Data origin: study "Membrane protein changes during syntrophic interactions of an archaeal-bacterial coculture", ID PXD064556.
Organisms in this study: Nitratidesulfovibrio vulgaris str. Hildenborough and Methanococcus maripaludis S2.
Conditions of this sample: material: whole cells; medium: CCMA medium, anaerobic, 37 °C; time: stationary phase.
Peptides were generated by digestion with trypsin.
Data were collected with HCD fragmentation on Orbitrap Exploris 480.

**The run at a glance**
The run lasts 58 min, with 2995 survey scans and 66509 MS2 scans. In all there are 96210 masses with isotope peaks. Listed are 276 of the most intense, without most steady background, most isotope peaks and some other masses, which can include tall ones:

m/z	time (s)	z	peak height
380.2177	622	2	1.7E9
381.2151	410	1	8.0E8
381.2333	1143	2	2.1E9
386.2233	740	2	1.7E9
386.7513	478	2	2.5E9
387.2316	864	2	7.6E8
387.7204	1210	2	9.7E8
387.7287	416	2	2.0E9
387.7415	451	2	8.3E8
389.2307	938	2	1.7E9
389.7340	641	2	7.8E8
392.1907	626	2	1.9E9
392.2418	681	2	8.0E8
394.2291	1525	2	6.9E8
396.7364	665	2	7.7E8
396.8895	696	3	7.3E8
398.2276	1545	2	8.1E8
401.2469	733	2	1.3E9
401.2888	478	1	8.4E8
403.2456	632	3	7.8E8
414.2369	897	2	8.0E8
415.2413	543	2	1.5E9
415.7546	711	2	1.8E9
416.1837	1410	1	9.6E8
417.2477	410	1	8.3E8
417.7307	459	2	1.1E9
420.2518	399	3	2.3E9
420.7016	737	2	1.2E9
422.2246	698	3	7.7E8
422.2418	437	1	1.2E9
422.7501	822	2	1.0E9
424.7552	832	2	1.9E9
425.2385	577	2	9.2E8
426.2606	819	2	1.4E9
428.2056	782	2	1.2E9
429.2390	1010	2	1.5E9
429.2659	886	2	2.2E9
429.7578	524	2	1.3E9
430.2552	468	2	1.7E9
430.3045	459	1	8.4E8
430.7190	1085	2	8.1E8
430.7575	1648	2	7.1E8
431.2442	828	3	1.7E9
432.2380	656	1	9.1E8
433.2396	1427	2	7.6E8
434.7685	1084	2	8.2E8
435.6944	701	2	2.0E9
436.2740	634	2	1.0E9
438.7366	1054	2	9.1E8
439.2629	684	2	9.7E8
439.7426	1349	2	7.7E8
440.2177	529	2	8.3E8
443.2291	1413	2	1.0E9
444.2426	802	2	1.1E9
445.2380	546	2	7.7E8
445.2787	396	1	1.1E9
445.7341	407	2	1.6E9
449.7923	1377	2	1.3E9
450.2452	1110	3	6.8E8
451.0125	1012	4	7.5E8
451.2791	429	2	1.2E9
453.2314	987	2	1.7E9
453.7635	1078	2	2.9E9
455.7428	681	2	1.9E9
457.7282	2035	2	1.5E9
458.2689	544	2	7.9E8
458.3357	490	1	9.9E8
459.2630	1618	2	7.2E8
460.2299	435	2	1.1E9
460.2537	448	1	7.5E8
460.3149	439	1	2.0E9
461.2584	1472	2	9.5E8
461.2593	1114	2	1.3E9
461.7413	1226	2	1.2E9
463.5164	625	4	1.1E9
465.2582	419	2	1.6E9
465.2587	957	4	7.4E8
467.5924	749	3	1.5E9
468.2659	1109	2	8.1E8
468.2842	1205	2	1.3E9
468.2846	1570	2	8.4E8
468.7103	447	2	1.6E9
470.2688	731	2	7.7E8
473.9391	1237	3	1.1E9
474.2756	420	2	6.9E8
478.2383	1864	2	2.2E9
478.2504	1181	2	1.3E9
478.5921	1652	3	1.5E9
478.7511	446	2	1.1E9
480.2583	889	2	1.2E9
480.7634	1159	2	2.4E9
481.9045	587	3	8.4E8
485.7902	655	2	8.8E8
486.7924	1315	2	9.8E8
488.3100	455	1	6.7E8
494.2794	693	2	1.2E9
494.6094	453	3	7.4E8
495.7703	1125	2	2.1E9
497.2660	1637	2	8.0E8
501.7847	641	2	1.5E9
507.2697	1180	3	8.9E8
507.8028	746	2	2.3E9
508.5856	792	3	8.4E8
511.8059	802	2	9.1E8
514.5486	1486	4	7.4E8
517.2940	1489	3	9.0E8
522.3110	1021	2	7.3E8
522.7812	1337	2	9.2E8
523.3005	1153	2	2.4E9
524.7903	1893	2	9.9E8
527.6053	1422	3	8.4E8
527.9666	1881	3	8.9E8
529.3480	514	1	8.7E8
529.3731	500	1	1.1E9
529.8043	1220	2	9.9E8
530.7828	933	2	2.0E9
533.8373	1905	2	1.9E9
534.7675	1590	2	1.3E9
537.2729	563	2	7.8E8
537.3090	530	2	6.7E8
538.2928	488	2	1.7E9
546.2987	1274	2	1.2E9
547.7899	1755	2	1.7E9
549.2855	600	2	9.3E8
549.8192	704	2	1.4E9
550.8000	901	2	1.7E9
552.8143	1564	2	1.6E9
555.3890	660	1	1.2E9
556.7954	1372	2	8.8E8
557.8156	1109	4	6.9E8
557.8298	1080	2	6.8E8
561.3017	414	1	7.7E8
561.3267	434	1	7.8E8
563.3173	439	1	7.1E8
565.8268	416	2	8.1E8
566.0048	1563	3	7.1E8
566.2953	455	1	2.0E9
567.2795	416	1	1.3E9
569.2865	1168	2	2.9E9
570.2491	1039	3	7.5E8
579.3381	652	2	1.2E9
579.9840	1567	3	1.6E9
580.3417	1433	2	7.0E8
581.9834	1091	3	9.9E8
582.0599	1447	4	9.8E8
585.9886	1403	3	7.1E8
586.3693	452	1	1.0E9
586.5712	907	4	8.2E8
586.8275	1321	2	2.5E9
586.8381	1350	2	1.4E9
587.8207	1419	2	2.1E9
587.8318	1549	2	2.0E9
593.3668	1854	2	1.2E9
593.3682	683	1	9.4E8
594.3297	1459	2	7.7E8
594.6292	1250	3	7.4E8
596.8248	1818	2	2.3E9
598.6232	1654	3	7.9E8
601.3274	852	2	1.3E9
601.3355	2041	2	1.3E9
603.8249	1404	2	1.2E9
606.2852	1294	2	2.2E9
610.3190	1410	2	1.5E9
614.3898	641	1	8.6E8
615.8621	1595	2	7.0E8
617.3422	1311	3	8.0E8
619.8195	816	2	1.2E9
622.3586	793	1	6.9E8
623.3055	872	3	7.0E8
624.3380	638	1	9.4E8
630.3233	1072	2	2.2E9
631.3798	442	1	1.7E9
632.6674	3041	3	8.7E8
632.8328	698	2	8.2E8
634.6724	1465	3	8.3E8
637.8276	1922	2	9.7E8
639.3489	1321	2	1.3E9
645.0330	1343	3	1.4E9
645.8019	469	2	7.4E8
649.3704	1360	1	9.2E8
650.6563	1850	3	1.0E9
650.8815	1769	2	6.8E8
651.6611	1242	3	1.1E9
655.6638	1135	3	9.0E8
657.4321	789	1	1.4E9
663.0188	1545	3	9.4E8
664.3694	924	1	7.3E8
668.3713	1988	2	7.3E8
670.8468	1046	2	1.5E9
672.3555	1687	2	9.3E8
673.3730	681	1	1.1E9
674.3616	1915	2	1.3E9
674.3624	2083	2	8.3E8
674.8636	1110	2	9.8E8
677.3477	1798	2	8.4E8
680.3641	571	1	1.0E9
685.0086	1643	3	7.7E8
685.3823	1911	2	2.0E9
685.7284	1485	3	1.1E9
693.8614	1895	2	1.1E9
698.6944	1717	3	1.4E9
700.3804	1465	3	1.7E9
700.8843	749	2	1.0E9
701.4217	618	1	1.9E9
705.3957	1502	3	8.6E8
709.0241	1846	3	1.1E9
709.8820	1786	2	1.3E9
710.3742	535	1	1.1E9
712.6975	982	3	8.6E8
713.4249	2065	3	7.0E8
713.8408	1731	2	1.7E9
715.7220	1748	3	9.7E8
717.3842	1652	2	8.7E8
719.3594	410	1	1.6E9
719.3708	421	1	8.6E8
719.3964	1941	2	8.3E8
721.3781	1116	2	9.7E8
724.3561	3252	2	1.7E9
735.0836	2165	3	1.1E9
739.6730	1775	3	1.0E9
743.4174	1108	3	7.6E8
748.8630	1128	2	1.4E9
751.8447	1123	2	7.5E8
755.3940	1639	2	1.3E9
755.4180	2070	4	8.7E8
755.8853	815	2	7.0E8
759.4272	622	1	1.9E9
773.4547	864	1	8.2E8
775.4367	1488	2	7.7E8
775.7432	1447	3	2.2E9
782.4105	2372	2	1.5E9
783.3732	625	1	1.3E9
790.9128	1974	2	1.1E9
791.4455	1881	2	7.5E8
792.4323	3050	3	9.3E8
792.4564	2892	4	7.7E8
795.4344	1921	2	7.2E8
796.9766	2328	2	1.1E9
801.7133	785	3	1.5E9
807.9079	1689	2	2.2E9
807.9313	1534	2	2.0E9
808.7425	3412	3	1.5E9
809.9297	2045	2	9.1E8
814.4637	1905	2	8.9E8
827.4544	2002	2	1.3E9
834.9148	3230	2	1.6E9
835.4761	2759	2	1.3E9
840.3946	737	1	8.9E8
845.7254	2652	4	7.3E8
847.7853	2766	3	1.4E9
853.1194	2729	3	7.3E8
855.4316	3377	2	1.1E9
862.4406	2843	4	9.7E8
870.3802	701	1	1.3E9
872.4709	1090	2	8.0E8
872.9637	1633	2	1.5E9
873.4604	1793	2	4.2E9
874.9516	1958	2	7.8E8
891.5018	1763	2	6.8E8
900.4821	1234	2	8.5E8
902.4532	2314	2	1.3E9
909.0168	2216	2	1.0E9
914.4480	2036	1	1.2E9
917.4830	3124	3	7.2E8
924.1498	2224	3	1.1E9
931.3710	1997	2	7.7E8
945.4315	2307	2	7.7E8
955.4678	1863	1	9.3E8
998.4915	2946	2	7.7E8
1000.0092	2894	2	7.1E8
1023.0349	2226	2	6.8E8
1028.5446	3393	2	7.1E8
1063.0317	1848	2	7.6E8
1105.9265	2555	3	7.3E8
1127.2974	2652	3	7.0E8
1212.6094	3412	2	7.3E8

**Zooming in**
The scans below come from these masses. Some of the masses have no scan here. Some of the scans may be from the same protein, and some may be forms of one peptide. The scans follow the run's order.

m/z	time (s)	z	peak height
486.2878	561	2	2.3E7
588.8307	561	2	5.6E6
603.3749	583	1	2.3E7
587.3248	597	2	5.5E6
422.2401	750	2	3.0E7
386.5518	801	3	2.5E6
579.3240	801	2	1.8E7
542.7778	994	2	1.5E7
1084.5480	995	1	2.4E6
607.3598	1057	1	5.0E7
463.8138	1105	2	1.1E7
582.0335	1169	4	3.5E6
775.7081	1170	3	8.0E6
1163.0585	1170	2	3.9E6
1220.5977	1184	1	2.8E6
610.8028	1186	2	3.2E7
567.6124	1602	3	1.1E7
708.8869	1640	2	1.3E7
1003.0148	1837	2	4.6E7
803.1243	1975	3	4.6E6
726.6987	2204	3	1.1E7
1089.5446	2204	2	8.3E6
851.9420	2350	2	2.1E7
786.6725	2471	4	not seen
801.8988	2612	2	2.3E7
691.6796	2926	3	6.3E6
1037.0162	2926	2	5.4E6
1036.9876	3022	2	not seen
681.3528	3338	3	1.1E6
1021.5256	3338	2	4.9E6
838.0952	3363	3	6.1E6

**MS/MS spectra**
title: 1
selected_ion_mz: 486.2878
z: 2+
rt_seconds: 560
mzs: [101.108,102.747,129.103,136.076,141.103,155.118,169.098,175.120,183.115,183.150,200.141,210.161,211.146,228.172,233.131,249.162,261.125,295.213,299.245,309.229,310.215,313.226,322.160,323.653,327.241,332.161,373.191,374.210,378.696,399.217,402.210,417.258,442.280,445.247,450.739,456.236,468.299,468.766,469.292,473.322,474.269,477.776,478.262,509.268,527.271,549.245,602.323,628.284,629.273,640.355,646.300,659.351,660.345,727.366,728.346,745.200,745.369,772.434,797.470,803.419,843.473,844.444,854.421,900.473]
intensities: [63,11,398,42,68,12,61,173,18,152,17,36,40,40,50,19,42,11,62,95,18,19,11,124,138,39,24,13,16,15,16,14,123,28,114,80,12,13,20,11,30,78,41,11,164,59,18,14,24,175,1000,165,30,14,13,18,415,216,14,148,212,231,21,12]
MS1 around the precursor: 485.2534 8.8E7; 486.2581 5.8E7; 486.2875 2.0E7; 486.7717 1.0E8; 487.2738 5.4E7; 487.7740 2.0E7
Ion assignments: y1 +R (175.120), y4 +GIE (474.269), y5 +Q (602.323), y6 +G (659.351), y7 +L (772.434), y8 +A (843.473), b2 +KA (200.141), b3 +L (313.226), b2-17 (183.115), b3-18 (295.213), a1 (101.108), precursor-17^2+ (477.776)
Interpretation: KALGQGIER (high)
Likely interfering peptide: KVVPAGMDR (2+), giving b2 (228.172), b3 (327.241), y5 (549.245), y6 (646.300), y7 (745.369), y8 (844.444)

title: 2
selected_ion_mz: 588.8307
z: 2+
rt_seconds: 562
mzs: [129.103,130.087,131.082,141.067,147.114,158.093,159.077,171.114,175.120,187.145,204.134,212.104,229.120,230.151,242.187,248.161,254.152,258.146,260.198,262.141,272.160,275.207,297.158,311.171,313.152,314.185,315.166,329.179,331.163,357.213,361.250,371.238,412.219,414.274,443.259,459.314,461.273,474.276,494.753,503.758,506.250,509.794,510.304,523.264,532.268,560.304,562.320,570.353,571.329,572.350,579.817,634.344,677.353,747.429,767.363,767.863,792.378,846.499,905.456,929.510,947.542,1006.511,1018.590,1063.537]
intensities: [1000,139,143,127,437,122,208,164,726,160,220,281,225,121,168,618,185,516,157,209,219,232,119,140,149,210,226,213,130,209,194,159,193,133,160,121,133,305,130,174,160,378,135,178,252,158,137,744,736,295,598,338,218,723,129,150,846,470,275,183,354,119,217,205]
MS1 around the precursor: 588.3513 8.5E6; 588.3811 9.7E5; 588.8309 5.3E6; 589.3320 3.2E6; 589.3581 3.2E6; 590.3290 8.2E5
Ion assignments: y1 +K (147.114), y2 +T (248.161), y4 +EE (506.250), y5 +K (634.344), y6 +I (747.429), y7 +V (846.499), y8 +T (947.542), y8^2+ (474.276), y9 +A (1018.590), y9^2+ (509.794), b2 +GT (159.077), b4 +AT (331.163), y1-18 (129.103), y1-17 (130.087), y2-18 (230.151), b2-18 (141.067), b3-18 (212.104), b4-18 (313.152), b5-18 (412.219), a2 (131.082)
Interpretation: GTATVIKEETK (high)
Likely interfering peptide: LGTIDDTKEGK (2+), giving b2 (171.114), y2 (204.134), b3 (272.160), y4 (461.273), y5 (562.320), y6 (677.353), y7 (792.378), y9 (1006.511), y10 (1063.537)

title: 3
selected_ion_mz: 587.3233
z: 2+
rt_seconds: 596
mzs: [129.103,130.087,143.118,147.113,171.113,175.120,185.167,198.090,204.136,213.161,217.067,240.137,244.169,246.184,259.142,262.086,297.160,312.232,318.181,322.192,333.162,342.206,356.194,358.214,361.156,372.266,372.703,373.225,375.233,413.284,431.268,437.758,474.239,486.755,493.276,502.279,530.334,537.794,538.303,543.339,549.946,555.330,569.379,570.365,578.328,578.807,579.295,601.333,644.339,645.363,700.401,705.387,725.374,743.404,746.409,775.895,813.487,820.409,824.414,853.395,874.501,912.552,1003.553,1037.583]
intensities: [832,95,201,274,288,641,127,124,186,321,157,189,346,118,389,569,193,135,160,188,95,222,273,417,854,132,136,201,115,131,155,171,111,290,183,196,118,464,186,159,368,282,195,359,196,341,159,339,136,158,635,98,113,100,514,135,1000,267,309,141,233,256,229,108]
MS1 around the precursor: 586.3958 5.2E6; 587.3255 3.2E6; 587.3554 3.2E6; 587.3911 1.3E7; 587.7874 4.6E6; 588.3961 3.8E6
Ion assignments: y1 +K (147.113), y2 +P (244.169), y3 +K (372.266), y5 +ND (601.333), y6 +V (700.401), y7 +L (813.487), y8 +V (912.552), b2 +M[+15.9949]N (262.086), b3 +V (361.156), b4 +L (474.239), y1-18 (129.103), y1-17 (130.087), b2-64 (198.090), a3 (333.162), precursor-17^2+ (578.807), int. VLV (312.232)
Interpretation: M[+15.9949]NVLVNDKPK (high)

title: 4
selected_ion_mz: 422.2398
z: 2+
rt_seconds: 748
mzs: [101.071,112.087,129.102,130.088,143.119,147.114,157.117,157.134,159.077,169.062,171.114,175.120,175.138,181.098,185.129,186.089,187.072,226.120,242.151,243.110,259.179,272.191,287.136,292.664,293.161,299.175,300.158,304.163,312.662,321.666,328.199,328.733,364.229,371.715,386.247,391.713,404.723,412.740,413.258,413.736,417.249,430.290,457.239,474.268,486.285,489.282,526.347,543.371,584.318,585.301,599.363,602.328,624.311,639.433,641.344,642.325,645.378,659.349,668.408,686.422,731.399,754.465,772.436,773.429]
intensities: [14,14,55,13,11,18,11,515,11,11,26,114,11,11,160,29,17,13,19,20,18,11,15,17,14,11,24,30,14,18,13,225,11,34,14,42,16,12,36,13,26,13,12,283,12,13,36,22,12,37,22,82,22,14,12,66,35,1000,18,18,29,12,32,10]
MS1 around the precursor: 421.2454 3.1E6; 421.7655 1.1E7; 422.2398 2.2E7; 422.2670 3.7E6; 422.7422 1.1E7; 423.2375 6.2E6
Relative to scan 1, this peptide measures about 128.10 Da lighter. Shared peaks include that scan's y1, y4, y5, y6 and y7. Shifted by that mass: that scan's b3 to 185.129 (b2 here).
Ion assignments: y1 +R (175.120), y2 +E (304.163), y3 +I (417.249), y4 +G (474.268), y5 +Q (602.328), y6 +G (659.349), y7 +L (772.436), b2 +AL (185.129), b3 +G (242.151), y2-17 (287.136), y4-17 (457.239), y5-18 (584.318), y5-17 (585.301), y5-18^2+ (292.664), y6-18 (641.344), y6-17 (642.325), y6-17^2+ (321.666), a2 (157.134), int. LG-28 (143.119), int. LG (171.114), int. GQ (186.089), int. GQG (243.110), int. LGQ (299.175), int. GIE (300.158), Imm-Q (101.071), Imm-R-17 (112.087)
Interpretation: ALGQGIER (high)

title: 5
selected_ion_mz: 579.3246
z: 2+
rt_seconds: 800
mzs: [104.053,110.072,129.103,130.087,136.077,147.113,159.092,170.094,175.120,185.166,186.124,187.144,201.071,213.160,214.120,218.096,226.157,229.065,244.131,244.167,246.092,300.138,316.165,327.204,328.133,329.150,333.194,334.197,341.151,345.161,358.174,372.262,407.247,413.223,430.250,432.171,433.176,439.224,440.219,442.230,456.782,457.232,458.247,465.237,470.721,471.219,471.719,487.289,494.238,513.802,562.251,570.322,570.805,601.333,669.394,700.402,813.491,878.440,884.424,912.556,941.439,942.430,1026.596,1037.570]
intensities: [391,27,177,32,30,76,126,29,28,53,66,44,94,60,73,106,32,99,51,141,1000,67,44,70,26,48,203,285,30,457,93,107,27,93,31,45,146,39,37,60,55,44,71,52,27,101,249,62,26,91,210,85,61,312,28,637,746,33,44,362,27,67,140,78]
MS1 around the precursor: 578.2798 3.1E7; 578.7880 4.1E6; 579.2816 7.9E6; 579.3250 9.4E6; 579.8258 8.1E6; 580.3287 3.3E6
Relative to scan 3, the neutral mass is about 16.00 Da lighter. The peaks in common include scan 3's y1, y2, y3, y5, y6, y7 and y8. Moved by the same mass: that scan's b2 to 246.092, b3 to 345.161, b4 to 458.247.
Ion assignments: y1 +K (147.113), y2 +P (244.167), y3 +K (372.262), y4 +D (487.289), y5 +N (601.333), y6 +V (700.402), y7 +L (813.491), y7^2+ (407.247), y8 +V (912.556), y8^2+ (456.782), y9 +N (1026.596), y9^2+ (513.802), b2 +MN (246.092), b3 +V (345.161), b4 +L (458.247), y1-18 (129.103), y1-17 (130.087), y2-18 (226.157), b2-17 (229.065), b3-17 (328.133), a2 (218.096), a4 (430.250), precursor-18^2+ (570.322), precursor-17^2+ (570.805), int. VL-28 (185.166), int. NV-28 (186.124), int. VL (213.160), int. NV (214.120), int. DK (244.131), int. NVL (327.204), int. VND (329.150), int. NDK (358.174), int. LVND (442.230), Imm-M (104.053)
Interpretation: MNVLVNDKPK (high)

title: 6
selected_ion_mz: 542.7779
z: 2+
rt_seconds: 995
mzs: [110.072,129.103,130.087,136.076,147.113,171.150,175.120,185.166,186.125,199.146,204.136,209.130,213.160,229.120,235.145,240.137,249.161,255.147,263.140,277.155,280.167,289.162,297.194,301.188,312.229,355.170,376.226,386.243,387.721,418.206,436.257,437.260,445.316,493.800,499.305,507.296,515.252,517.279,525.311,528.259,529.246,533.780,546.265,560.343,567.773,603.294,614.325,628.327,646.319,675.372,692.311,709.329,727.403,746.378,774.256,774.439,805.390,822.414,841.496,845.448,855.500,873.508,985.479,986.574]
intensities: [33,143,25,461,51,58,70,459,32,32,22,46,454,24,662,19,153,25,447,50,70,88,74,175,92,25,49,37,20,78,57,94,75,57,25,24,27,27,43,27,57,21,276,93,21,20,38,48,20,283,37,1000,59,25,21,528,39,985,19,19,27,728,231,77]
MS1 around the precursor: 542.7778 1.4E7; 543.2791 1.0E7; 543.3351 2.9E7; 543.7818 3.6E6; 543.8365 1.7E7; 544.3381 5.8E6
Ion assignments: y1 +R (175.120), y2 +N (289.162), y3 +E (418.206), y4 +Q (546.265), y5 +Y (709.329), y5^2+ (355.170), y6 +I (822.414), y7 +Y (985.479), b2 +VY (263.140), b3 +I (376.226), y4-18 (528.259), y6-17 (805.390), a2 (235.145), int. YI-28 (249.161), int. YI (277.155), Imm-Y (136.076)
Interpretation: VYIYQENR (high)
Likely interfering peptide: VLVVDDGKLK (2+), giving y1 (147.113), b2 (213.160), b3 (312.229), y4 (445.316), y5 (560.343), y6 (675.372), y7 (774.439), y8 (873.508)

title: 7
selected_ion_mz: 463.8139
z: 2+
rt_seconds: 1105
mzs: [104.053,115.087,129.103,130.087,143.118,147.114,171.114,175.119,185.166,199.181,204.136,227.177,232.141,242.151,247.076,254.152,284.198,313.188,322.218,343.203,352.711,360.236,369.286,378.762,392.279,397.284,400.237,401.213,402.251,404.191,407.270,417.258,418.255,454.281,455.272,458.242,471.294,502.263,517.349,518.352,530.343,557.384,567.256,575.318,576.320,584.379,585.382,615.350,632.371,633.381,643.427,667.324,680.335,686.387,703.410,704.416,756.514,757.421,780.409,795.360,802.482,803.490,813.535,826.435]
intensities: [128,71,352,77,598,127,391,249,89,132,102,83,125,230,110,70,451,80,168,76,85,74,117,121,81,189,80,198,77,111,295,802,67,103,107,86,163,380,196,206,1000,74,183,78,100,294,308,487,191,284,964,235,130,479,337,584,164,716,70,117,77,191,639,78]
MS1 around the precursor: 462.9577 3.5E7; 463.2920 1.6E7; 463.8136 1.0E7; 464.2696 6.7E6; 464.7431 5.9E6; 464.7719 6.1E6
Ion assignments: y1 +R (175.119), y3 +GK (360.236), y4 +G (417.258), y5 +I (530.343), y6 +L (643.427), y6^2+ (322.218), y7 +I (756.514), y7^2+ (378.762), y8 +G (813.535), y8^2+ (407.270), b2 +IG (171.114), b3 +I (284.198), b4 +L (397.284), y4-17 (400.237), a2 (143.118), a4 (369.286), int. IL-28 (199.181), int. IL (227.177)
Interpretation: IGILIGGKR (high)
Likely interfering peptide: KATVALVADTLRK (3+), giving y1 (147.114), b5 (471.294), y4 (517.349), b6 (584.379), y5 (632.371), y6 (703.410), y7 (802.482)

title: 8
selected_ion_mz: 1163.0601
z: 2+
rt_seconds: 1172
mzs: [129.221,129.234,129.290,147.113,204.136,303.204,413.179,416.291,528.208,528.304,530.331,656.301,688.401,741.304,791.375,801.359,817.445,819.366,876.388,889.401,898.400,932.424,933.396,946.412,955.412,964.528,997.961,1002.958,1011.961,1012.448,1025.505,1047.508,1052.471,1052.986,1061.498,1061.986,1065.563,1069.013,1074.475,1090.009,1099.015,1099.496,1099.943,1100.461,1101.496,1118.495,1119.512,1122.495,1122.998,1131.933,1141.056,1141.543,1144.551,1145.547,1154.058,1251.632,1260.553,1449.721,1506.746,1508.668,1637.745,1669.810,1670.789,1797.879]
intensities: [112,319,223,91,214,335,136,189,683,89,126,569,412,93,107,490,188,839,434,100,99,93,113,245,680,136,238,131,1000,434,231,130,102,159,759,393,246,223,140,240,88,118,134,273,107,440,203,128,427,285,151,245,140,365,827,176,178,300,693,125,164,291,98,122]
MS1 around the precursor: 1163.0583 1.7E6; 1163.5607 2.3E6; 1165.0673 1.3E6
Ion assignments: y1 +K (147.113), y2 +G (204.136), y3 +V (303.204), y4 +I (416.291), y5 +N (530.331), y7 +GT (688.401), y8 +E (817.445), y9 +F (964.528), y10 +T (1065.563), y12 +GE (1251.632), y14 +PT (1449.721), y15 +G (1506.746), y16 +Y (1669.810), y17 +K (1797.879), y19^2+ +HD (1025.505), y20^2+ +S (1069.013), b4 (413.179), b5 +D (528.208), b6 +K (656.301), b7 +Y (819.366), b8 +G (876.388), b10 +PT (1074.475), b12 +GE (1260.553), b14 +TF (1508.668), b17^2+ +EGT (898.400), b18^2+ +N (955.412), b19^2+ +I (1011.961), b20^2+ +V (1061.498), b21^2+ +G (1090.009), b7-18 (801.359), b17-18^2+ (889.401), b18-18^2+ (946.412), b19-18^2+ (1002.958), b20-18^2+ (1052.471), b20-17^2+ (1052.986), a7 (791.375), precursor-18^2+ (1154.058)
Interpretation: TSSHDKYGPTGETFEGTNIVGK (high)

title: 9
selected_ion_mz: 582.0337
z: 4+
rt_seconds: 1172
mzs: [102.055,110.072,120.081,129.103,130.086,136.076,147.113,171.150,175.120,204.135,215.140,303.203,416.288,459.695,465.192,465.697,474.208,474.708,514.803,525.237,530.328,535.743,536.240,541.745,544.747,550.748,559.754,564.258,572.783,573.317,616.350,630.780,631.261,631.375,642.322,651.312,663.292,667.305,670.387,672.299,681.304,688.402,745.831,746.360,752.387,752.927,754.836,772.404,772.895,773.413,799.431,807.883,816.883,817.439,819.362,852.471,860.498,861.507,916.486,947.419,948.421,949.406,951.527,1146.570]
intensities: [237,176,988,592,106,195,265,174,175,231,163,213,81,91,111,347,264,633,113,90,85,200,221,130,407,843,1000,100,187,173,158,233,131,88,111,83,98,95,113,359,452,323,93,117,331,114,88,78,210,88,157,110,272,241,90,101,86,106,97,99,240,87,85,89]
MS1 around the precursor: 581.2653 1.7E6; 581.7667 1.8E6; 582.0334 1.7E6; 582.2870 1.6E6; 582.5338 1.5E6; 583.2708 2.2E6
The same neutral mass as scan 8, at another charge and at about the same time. The peaks in common include that scan's b7, y1, y2, y3, y4, y5, y7 and y8.
Ion assignments: y1 +K (147.113), y2 +G (204.135), y3 +V (303.203), y4 +I (416.288), y5 +N (530.328), y6 +T (631.375), y7 +G (688.402), y8 +E (817.439), b7 (819.362), b12^2+ (630.780), b13^2+ +T (681.304), b14^2+ +F (754.836), y1-18 (129.103), y1-17 (130.086), y7-18 (670.387), y8-18 (799.431), b13-18^2+ (672.299), b14-18^2+ (745.831), Imm-E (102.055), Imm-H (110.072), Imm-F (120.081), Imm-Y (136.076)
Interpretation: TSSHDKYGPTGETFEGTNIVGK (high)

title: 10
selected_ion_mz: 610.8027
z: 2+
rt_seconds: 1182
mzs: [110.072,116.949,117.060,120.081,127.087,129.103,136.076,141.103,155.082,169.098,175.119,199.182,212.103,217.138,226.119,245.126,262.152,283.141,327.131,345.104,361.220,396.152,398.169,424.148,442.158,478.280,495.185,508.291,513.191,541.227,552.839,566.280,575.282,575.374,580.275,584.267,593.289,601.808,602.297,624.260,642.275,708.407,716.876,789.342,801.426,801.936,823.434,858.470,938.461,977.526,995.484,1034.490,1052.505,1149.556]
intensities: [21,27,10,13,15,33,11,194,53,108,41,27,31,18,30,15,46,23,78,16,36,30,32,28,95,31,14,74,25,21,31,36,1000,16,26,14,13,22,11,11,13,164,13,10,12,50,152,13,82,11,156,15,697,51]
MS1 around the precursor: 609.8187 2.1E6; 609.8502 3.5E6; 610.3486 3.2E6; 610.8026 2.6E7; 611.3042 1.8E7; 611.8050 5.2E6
Ion assignments: y1 +R (175.119), y2 +S (262.152), y3 +V (361.220), y4 +F (508.291), y6 +VT (708.407), y7 +D (823.434), y8 +D (938.461), y9 +G (995.484), y10 +G (1052.505), y11 +P (1149.556), y11^2+ (575.282), b2 +AP (169.098), b3 +G (226.119), b4 +G (283.141), b5 +D (398.169), b6 +D (513.191), y2-17 (245.126), y10-18 (1034.490), y11-18^2+ (566.280), b6-18 (495.185), a2 (141.103), int. PG-28 (127.087), int. PG (155.082), int. PGG (212.103), int. PGGD (327.131), int. GGDD (345.104), int. PGGDD (442.158), int. PGGDDV (541.227), Imm-F (120.081)
Interpretation: APGGDDVTFVSR (high)

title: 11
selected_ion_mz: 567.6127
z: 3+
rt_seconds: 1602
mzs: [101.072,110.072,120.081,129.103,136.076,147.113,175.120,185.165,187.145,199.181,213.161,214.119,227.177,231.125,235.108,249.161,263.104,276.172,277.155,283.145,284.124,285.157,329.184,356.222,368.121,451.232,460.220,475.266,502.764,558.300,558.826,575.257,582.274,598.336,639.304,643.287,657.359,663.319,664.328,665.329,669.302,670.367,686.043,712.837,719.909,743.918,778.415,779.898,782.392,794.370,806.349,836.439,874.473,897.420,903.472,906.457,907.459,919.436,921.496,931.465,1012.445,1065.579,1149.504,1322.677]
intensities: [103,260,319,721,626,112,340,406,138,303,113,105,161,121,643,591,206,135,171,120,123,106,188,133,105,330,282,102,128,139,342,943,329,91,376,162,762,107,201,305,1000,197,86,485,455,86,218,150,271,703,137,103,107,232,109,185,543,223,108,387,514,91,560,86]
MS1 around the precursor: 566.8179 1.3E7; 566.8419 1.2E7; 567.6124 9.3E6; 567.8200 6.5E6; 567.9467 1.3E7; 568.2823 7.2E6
Ion assignments: y1 +R (175.120), y3 +FE (451.232), y4 +M (582.274), y5 +S (669.302), y6 +I (782.392), y7 +D (897.420), y8 +D (1012.445), y9 +H (1149.504), y9^2+ (575.257), y10^2+ +K (639.304), y11^2+ +F (712.837), y12^2+ +Y (794.370), b2 +IY (277.155), b7 (919.436), b7^2+ (460.220), a2 (249.161), int. FK (276.172), int. HDD (368.121), Imm-H (110.072), Imm-F (120.081), Imm-Y (136.076)
Interpretation: IYFKHDDISMFER (high)

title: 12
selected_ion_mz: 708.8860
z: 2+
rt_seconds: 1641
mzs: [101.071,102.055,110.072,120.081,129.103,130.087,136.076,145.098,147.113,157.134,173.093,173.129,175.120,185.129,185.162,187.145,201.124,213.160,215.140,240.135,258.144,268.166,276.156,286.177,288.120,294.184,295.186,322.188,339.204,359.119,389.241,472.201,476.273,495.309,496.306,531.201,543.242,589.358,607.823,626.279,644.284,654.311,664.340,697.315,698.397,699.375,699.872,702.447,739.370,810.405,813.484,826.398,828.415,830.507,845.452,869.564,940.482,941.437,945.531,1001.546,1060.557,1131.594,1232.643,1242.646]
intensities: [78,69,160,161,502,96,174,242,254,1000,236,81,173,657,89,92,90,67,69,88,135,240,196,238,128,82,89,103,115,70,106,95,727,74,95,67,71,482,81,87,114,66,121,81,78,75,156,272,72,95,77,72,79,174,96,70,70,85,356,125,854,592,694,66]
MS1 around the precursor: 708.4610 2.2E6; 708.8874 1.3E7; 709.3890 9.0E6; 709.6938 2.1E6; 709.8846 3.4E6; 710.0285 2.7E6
Ion assignments: y1 +K (147.113), y2 +E (276.156), y3 +I (389.241), y4 +S (476.273), y5 +I (589.358), y6 +I (702.447), y7 +Q (830.507), y8 +D (945.531), y9 +D (1060.557), y10 +A (1131.594), y11 +T (1232.643), b2 +AL (185.129), b3 +T (286.177), b8 (828.415), y1-18 (129.103), y1-17 (130.087), y2-18 (258.144), y11-18^2+ (607.823), b3-18 (268.166), b4-18 (339.204), b7-18 (697.315), b8-18 (810.405), a2 (157.134), int. TA-28 (145.098), int. TA (173.093), int. IS-28 (173.129), int. LT-28 (187.145), int. IS (201.124), int. LT (215.140), int. TAD (288.120), int. DDQ (359.119), Imm-Q (101.071), Imm-E (102.055)
Interpretation: ALTADDQIISIEK (high)

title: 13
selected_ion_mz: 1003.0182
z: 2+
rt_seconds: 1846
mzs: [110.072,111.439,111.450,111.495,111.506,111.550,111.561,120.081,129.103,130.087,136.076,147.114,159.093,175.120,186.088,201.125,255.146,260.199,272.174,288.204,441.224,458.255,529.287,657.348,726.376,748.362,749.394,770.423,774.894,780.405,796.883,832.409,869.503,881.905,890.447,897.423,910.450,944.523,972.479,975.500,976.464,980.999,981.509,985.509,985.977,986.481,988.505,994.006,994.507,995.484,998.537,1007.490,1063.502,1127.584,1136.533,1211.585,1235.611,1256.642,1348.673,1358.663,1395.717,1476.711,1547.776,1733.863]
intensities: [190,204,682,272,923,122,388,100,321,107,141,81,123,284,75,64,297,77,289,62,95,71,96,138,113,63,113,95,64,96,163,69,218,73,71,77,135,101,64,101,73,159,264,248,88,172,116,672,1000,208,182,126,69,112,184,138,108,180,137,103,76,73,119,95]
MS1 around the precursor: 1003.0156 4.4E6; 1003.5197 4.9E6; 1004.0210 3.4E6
Ion assignments: y1 +R (175.120), y2 +P (272.174), y3 +W (458.255), y4 +A (529.287), y5 +Q (657.348), y6 +L (770.423), y7 +V (869.503), y8 +E (998.537), y9 +E (1127.584), y10 +E (1256.642), y12^2+ +FR (780.405), b7 (749.394), b9 +EE (1007.490), b10 +E (1136.533), b11 +V (1235.611), b12 +L (1348.673), b13 +Q (1476.711), b14 +A (1547.776), b15 +W (1733.863), y2-17 (255.146), y3-17 (441.224), y8-17 (981.509), y11-17 (1395.717), precursor-18^2+ (994.006), precursor-17^2+ (994.507), Imm-F (120.081), Imm-W (159.093)
Interpretation: VSASTFREEEVLQAWPR (high)

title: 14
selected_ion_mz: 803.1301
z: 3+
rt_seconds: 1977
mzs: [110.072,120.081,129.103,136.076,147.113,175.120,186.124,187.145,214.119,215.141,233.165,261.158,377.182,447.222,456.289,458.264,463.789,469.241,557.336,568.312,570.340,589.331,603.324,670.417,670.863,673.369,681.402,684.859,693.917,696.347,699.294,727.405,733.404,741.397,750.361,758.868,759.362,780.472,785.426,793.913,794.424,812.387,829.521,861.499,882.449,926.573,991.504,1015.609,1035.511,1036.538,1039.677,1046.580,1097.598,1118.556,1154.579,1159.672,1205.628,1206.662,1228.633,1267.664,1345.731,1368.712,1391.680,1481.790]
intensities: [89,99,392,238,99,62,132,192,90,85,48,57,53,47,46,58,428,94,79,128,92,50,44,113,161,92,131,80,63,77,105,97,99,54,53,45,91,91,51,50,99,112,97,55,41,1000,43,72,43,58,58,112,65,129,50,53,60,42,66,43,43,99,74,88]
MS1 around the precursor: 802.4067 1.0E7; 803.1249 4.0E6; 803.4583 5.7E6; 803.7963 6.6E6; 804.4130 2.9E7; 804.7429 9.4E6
Ion assignments: y1 +K (147.113), y8 (829.521), y9 +P (926.573), y9^2+ (463.789), b2 +TL (215.141), b4 +KD (458.264), b5 +V (557.336), b6 +I (670.417), b10^2+ (603.324), b11 +Y (1368.712), b11^2+ (684.859), b12 +I (1481.790), b12^2+ (741.397), y1-18 (129.103), a2 (187.145), int. PGSNI (469.241), int. PGSNIV (568.312), Imm-Y (136.076)
Interpretation: TLKDVIKDEYYIPGSNIVIVK (fairly high)

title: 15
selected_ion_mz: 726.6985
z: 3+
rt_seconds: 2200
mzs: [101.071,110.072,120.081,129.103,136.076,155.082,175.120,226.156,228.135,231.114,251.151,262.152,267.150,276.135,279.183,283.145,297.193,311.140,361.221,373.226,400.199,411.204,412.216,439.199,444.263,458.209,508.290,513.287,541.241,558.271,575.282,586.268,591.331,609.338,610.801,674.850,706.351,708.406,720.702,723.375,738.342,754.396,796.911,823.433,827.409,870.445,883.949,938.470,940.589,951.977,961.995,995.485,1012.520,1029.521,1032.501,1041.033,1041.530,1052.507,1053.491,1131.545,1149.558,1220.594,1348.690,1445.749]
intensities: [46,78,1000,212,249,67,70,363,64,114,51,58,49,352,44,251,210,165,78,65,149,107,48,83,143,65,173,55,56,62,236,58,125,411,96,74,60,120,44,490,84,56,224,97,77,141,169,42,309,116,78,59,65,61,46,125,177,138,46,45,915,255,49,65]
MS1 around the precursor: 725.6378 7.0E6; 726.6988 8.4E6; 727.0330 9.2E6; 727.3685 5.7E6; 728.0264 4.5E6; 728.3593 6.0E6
Compared with scan 10, this peptide measures about 957.48 Da heavier. Recurring here: scan 10's y4, y6, y7, y8, y9, y10, y11 and y11^2+.
Ion assignments: y1 +R (175.120), y2 +S (262.152), y3 +V (361.221), y4 +F (508.290), y5 +T (609.338), y6 +V (708.406), y7 +D (823.433), y8 +D (938.470), y9 +G (995.485), y10 +G (1052.507), y11 +P (1149.558), y11^2+ (575.282), y12 +A (1220.594), y12^2+ (610.801), y13 +K (1348.690), y13^2+ (674.850), y14 +P (1445.749), y14^2+ (723.375), y15^2+ +F (796.911), y16^2+ +F (870.445), y17^2+ +Y (951.977), b3 +GAF (276.135), b4 +Y (439.199), b5 +F (586.268), b9 (1029.521), y5-18 (591.331), y11-18 (1131.545), a2 (101.071), a4 (411.204), a5 (558.271), int. PG (155.082), int. PK (226.156), int. FY-28 (283.145), int. PKA (297.193), int. FY (311.140), int. FPK (373.226), int. FPKA (444.263), int. FYF (458.209), Imm-F (120.081), Imm-Y (136.076)
Interpretation: GAFYFFPKAPGGDDVTFVSR (high)

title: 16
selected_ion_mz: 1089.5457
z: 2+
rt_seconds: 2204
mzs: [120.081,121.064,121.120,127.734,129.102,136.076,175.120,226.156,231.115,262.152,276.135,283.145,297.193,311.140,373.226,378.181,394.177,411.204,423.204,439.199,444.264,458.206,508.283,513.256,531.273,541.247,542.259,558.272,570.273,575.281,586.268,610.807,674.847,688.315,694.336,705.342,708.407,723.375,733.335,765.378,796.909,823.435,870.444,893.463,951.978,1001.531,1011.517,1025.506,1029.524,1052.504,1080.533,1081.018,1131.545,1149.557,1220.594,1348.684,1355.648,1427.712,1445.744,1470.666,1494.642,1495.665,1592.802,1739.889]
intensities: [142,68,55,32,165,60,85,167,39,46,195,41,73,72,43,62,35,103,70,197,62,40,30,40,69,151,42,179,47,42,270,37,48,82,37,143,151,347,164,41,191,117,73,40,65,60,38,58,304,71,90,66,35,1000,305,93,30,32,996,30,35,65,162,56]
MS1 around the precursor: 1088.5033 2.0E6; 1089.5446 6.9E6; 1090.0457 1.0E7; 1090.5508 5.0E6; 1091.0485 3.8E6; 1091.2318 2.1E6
The same neutral mass as scan 15, in a different charge state and at about the same time. The peaks in common include scan 15's y12, y13, y13^2+, y14, y14^2+, y15^2+, y16^2+ and y17^2+.
Ion assignments: y1 +R (175.120), y2 +S (262.152), y6 (708.407), y7 +D (823.435), y10 +GGD (1052.504), y11 +P (1149.557), y11^2+ (575.281), y12 +A (1220.594), y13 +K (1348.684), y13^2+ (674.847), y14 +P (1445.744), y14^2+ (723.375), y15 +F (1592.802), y15^2+ (796.909), y16 +F (1739.889), y16^2+ (870.444), y17^2+ +Y (951.978), y18^2+ +F (1025.506), b3 +GAF (276.135), b4 +Y (439.199), b5 +F (586.268), b6 +F (733.335), b9 +PKA (1029.524), b13 (1355.648), b14 +D (1470.666), y11-18 (1131.545), b9-18 (1011.517), a4 (411.204), a5 (558.272), a6 (705.342), a9 (1001.531), precursor-18^2+ (1080.533), precursor-17^2+ (1081.018), int. PK (226.156), int. FY-28 (283.145), int. PKA (297.193), int. FY (311.140), int. FPK (373.226), int. FPKA (444.264), int. FYF (458.206), Imm-F (120.081), Imm-Y (136.076)
Interpretation: GAFYFFPKAPGGDDVTFVSR (high)

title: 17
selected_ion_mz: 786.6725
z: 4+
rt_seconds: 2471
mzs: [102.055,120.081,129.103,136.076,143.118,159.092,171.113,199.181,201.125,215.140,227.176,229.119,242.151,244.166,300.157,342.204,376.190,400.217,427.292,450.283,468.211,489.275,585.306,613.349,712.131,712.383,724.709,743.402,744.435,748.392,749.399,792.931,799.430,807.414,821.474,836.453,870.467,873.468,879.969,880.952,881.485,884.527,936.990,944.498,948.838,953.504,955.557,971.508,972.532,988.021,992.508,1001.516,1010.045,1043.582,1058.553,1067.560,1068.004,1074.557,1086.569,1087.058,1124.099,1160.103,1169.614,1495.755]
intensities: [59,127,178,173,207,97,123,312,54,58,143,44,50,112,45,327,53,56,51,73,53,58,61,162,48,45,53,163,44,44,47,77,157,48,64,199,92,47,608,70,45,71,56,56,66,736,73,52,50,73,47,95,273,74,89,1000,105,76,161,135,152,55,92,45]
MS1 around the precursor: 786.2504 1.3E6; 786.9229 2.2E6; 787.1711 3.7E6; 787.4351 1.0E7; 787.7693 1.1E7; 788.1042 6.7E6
Ion assignments: y3 +FRK (450.283), y4 +Y (613.349), y5 +W (799.430), y5^2+ (400.217), y6 +A (870.467), y7 +T (971.508), y9 +PT (1169.614), y9^2+ (585.306), y12^2+ +KEA (749.399), y15^2+ +IFD (936.990), y16^2+ +E (1001.516), y21^3+ (873.468), y23^3+ +PE (948.838), b2 +GI (171.113), b3 +E (300.157), b9 (1043.582), b17^2+ (988.021), y1-18 (129.103), y7-18 (953.504), y16-18^2+ (992.508), a2 (143.118), int. VEI (342.204), int. IFD (376.190), int. VEIF (489.275), int. PEKLLY (744.435), Imm-E (102.055), Imm-F (120.081), Imm-Y (136.076), Imm-W (159.092)
Interpretation: GIEPEKLLYVEIFDKEAPTTAWYFRK (high)

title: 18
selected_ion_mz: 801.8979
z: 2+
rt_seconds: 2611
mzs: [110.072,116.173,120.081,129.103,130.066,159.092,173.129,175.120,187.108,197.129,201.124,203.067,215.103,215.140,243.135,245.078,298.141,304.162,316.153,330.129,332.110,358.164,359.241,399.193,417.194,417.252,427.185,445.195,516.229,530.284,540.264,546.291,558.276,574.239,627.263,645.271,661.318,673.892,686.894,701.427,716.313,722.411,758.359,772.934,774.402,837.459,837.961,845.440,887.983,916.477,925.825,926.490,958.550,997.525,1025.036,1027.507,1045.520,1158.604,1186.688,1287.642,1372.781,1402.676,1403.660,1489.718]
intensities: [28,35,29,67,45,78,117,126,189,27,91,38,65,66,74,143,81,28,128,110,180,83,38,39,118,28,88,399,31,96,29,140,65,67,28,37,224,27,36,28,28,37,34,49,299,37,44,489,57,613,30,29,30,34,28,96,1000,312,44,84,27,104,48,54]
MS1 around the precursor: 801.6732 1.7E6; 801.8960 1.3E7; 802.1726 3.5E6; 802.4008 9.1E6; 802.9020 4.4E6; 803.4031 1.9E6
Ion assignments: y1 +R (175.120), y2 +E (304.162), y3 +L (417.252), y4 +E (546.291), y5 +D (661.318), y6 +L (774.402), y7 +A (845.440), y8 +A (916.477), y9 +E (1045.520), y10 +I (1158.604), y11 +E (1287.642), y12 +D (1402.676), y13 +S (1489.718), b2 +LS (201.124), b3 +D (316.153), b4 +E (445.195), b5 +I (558.276), b7 +EA (758.359), y9-18 (1027.507), b3-18 (298.141), b4-18 (427.185), b5-18 (540.264), a2 (173.129), a5 (530.284), int. SD (203.067), int. EI-28 (215.140), int. EI (243.135), int. DE (245.078), int. SDE (332.110), int. DEI (358.164)
Interpretation: LSDEIEAALDELER (high)

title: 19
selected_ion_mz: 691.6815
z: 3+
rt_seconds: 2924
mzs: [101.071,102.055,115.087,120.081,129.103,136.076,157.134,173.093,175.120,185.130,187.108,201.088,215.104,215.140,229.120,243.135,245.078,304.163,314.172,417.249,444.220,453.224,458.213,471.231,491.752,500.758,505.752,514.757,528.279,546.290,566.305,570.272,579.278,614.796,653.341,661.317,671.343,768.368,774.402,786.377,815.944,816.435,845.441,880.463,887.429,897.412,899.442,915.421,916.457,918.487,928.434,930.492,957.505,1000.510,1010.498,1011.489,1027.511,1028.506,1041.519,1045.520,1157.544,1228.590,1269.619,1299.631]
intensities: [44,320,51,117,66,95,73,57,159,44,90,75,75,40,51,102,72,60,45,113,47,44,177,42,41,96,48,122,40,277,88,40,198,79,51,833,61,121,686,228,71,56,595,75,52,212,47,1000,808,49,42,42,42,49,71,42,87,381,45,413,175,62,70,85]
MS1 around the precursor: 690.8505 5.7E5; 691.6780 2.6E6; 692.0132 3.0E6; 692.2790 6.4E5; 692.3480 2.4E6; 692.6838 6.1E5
Compared with scan 18, this peptide measures about 470.24 Da heavier. Shared peaks include that scan's y1, y2, y3, y4, y5, y6, y7 and y9. Shifted by that mass: scan 18's b3 to 786.377 (b7 here), b4 to 915.421 (b8 here), b5 to 1028.506 (b9 here), b7 to 1228.590 (b11 here).
Ion assignments: y1 +R (175.120), y2 +E (304.163), y3 +L (417.249), y4 +E (546.290), y5 +D (661.317), y6 +L (774.402), y7 +A (845.441), y9 +EA (1045.520), b2 +EA (201.088), b4 +NR (471.231), b7 +LSD (786.377), b8 +E (915.421), b8^2+ (458.213), b9 +I (1028.506), b9^2+ (514.757), b10 +E (1157.544), b10^2+ (579.278), b11 +A (1228.590), b11^2+ (614.796), b12 +A (1299.631), y4-18 (528.279), y9-18 (1027.511), b4-18 (453.224), b5-18 (566.305), b6-18 (653.341), b7-18 (768.368), b8-18 (897.412), b9-18 (1010.498), b9-18^2+ (505.752), b10-18^2+ (570.272), a1 (102.055), a2 (173.093), a8 (887.429), a9 (1000.510), int. AL-28 (157.134), int. AL (185.130), int. EI-28 (215.140), int. LD (229.120), int. EI (243.135), int. DE (245.078), int. IEA (314.172)
Interpretation: EANRLSDEIEAALDELER (high)

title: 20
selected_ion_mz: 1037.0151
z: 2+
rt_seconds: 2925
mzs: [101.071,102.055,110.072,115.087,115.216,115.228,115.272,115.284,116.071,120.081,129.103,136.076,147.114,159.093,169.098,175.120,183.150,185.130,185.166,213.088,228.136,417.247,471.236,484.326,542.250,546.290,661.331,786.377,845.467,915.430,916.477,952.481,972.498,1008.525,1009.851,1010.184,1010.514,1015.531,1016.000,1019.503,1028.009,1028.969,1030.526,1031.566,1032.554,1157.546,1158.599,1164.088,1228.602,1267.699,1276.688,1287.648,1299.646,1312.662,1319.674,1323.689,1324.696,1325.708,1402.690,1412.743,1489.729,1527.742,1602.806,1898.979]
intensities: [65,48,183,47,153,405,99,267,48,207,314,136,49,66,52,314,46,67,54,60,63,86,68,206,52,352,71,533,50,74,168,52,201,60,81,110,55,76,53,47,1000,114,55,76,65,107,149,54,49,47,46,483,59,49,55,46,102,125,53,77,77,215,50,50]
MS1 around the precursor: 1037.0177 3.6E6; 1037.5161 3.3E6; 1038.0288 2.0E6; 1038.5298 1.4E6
The same neutral mass as scan 19, in a different charge state and at about the same time. Recurring here: scan 19's b8, b10, b11, b12, y1, y3, y4 and y5.
Ion assignments: y1 +R (175.120), y3 +LE (417.247), y4 +E (546.290), y5 +D (661.331), y8 +AAL (916.477), y10 +IE (1158.599), y11 +E (1287.648), y12 +D (1402.690), y13 +S (1489.729), y14 +L (1602.806), y17^2+ +ANR (972.498), b4 (471.236), b7 +LSD (786.377), b8 +E (915.430), b10 +IE (1157.546), b11 +A (1228.602), b12 +A (1299.646), b14 +LD (1527.742), b9-18 (1010.514), a1 (102.055), precursor-18^2+ (1028.009), int. AL (185.130)
Interpretation: EANRLSDEIEAALDELER (high)

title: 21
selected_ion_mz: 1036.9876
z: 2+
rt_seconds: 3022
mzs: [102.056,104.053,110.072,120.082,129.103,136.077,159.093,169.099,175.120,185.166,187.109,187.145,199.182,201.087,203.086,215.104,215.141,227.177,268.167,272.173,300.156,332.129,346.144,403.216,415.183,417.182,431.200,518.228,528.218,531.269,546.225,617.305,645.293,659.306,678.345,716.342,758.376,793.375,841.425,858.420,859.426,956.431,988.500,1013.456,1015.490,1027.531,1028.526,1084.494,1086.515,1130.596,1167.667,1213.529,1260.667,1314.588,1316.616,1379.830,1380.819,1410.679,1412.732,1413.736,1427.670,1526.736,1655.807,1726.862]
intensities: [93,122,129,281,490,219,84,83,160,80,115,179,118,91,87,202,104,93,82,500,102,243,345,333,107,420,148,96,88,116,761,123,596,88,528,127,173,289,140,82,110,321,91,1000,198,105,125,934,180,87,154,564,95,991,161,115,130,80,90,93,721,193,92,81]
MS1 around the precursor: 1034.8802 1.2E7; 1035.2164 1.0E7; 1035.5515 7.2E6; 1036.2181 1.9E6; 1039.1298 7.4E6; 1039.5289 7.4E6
Ion assignments: y1 +R (175.120), y2 +P (272.173), y3 +M (403.216), y4 +Q (531.269), y5 +F (678.345), y6 +D (793.375), y7 +Y (956.431), y8 +G (1013.456), y9 +A (1084.494), y10 +E (1213.529), y11 +T (1314.588), y12 +L (1427.670), y13 +V (1526.736), b2 +DV (215.104), b3 +M (346.144), b4 +A (417.182), b5 +E (546.225), b6 +V (645.293), b7 +L (758.376), b8 +T (859.426), b5-18 (528.218), b8-18 (841.425), a2 (187.109), a5 (518.228), int. LT-28 (187.145), int. AE (201.087), int. MA (203.086), int. LT (215.141), int. AEV (300.156), int. MAE (332.129), int. VMAE (431.200), Imm-E (102.056), Imm-M (104.053), Imm-F (120.082), Imm-Y (136.077)
Interpretation: DVMAEVLTEAGYDFQMPR with an M+1 precursor (high)

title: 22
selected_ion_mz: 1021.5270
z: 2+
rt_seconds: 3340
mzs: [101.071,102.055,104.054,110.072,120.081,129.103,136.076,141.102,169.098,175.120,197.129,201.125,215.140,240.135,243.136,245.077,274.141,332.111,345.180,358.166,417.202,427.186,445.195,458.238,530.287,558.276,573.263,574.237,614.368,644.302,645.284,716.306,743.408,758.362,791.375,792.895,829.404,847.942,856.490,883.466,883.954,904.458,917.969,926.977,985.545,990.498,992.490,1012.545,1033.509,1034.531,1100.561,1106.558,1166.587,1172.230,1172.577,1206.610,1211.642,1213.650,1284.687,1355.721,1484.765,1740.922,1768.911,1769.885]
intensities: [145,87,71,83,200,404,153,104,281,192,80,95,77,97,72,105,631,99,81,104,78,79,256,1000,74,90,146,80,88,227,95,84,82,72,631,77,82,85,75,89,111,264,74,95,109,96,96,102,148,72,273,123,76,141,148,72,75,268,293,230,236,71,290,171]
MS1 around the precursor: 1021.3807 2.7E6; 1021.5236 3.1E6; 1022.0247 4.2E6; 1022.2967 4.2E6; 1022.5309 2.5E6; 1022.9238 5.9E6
Relative to scan 18, the neutral mass is about 439.26 Da heavier. Shared peaks include scan 18's b2, b4, b5 and b7. Moved by the same mass: that scan's y1 to 614.368 (y6 here), y2 to 743.408 (y7 here), y4 to 985.545 (y9 here), y5 to 1100.561 (y10 here), y6 to 1213.650 (y11 here).
Ion assignments: y3 +PAS (274.141), y4 +A (345.180), y6 +RL (614.368), y7 +E (743.408), y8 +L (856.490), y9 +E (985.545), y10 +D (1100.561), y11 +L (1213.650), y12 +A (1284.687), y13 +A (1355.721), y14 +E (1484.765), b2 +LS (201.125), b4 +DE (445.195), b5 +I (558.276), b7 +EA (758.362), b8 +A (829.404), b14^2+ (792.895), b16 +LA (1768.911), b4-18 (427.186), a4 (417.202), a5 (530.287), a16 (1740.922), int. APA (240.135), int. SDE (332.111), int. DEI (358.166), Imm-E (102.055)
Interpretation: LSDEIEAALDELERLAPAS (high)

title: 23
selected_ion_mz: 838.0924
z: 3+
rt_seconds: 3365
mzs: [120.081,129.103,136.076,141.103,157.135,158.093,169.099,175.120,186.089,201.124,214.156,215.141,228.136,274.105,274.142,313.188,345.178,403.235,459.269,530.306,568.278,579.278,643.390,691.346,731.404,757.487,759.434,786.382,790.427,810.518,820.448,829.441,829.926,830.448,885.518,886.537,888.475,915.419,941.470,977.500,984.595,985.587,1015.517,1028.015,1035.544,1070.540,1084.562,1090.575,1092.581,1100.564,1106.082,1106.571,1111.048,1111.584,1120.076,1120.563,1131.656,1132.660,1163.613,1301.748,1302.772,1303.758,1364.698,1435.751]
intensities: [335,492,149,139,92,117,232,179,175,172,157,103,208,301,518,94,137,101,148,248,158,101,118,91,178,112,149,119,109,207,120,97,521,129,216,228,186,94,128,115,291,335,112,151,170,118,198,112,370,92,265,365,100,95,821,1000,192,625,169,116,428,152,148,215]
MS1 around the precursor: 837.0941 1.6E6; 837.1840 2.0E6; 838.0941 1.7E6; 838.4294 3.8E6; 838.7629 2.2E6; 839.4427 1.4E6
Relative to scan 19, this peptide measures about 439.23 Da heavier. Recurring here: that scan's b7, b8 and b10^2+. Moved by the same mass: scan 19's y5 to 1100.564 (y10 here).
Ion assignments: y3 +PAS (274.142), y4 +A (345.178), y10 (1100.564), b7 (786.382), b8 +E (915.419), b10^2+ +IE (579.278), b18^2+ (1028.015), b19^2+ +L (1084.562), b20^2+ +A (1120.076), y15-18^2+ (790.427), y20-18^2+ (1090.575), b20-18^2+ (1111.048)
Interpretation: EANRLSDEIEAALDELERLAPAS (fairly high)
Likely interfering peptide: QIASNAGFEGSIVVER (2+), giving y1 (175.120), b3 (313.188), y3 (403.235), y10 (1092.581), y11 (1163.613), y13 (1364.698)

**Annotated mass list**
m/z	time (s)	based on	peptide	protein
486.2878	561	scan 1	KALGQGIER	Uncharacterized protein (Q729X4)
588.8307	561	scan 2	GTATVIKEETK	UPF0288 protein MMP0154 (Q6M0W4)
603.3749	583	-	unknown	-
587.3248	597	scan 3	M[+15.9949]NVLVNDKPK	UPF0288 protein MMP0154 (Q6M0W4)
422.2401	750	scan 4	ALGQGIER	Uncharacterized protein (Q729X4)
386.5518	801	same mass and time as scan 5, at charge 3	MNVLVNDKPK	UPF0288 protein MMP0154 (Q6M0W4)
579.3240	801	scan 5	MNVLVNDKPK	UPF0288 protein MMP0154 (Q6M0W4)
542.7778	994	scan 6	VYIYQENR	UPF0288 protein MMP0154 (Q6M0W4)
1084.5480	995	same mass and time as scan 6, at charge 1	VYIYQENR	UPF0288 protein MMP0154 (Q6M0W4)
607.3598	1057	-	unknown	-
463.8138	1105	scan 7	IGILIGGKR	UPF0288 protein MMP0154 (Q6M0W4)
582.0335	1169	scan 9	TSSHDKYGPTGETFEGTNIVGK	UPF0288 protein MMP0154 (Q6M0W4)
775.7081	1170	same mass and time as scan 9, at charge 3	TSSHDKYGPTGETFEGTNIVGK	UPF0288 protein MMP0154 (Q6M0W4)
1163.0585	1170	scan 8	TSSHDKYGPTGETFEGTNIVGK	UPF0288 protein MMP0154 (Q6M0W4)
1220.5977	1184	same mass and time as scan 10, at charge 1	APGGDDVTFVSR	Aminotransferase (Q72DT8)
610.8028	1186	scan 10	APGGDDVTFVSR	Aminotransferase (Q72DT8)
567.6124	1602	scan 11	IYFKHDDISMFER	UPF0288 protein MMP0154 (Q6M0W4)
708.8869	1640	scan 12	ALTADDQIISIEK	UPF0288 protein MMP0154 (Q6M0W4)
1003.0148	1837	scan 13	VSASTFREEEVLQAWPR	Uncharacterized protein (Q729X4)
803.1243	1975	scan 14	TLKDVIKDEYYIPGSNIVIVK	UPF0288 protein MMP0154 (Q6M0W4)
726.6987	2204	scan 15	GAFYFFPKAPGGDDVTFVSR	Aminotransferase (Q72DT8)
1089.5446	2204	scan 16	GAFYFFPKAPGGDDVTFVSR	Aminotransferase (Q72DT8)
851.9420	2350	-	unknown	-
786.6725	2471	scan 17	GIEPEKLLYVEIFDKEAPTTAWYFRK	UPF0288 protein MMP0154 (Q6M0W4)
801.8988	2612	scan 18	LSDEIEAALDELER	Uncharacterized protein (Q729X4)
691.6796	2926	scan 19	EANRLSDEIEAALDELER	Uncharacterized protein (Q729X4)
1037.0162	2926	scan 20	EANRLSDEIEAALDELER	Uncharacterized protein (Q729X4)
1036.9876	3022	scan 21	DVMAEVLTEAGYDFQMPR with an M+1 precursor	Aminotransferase (Q72DT8)
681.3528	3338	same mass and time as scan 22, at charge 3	LSDEIEAALDELERLAPAS	Uncharacterized protein (Q729X4)
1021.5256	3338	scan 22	LSDEIEAALDELERLAPAS	Uncharacterized protein (Q729X4)
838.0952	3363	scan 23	EANRLSDEIEAALDELERLAPAS	Uncharacterized protein (Q729X4)

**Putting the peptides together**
- Scans 1, 4, 13, 18, 19, 20, 22 and 23: 7 peptides of Uncharacterized protein (DVU_2223, Q729X4, Nitratidesulfovibrio vulgaris). These scans cover residues 9-25, 65-73 and 92-114 of its 114 residues.
- Scans 2, 3, 5, 6, 7, 8, 9, 11, 12, 14 and 17: 9 peptides of UPF0288 protein MMP0154 (MMP0154, Q6M0W4, Methanococcus maripaludis). These scans cover residues 1-10, 14-45, 145-153, 157-169, 267-274, 364-389, 403-415 and 455-476 of its 501 residues.
- Scans 10, 15, 16 and 21: 3 peptides of Aminotransferase (DVU_0841, Q72DT8, Nitratidesulfovibrio vulgaris). These scans cover residues 313-350 of its 393 residues.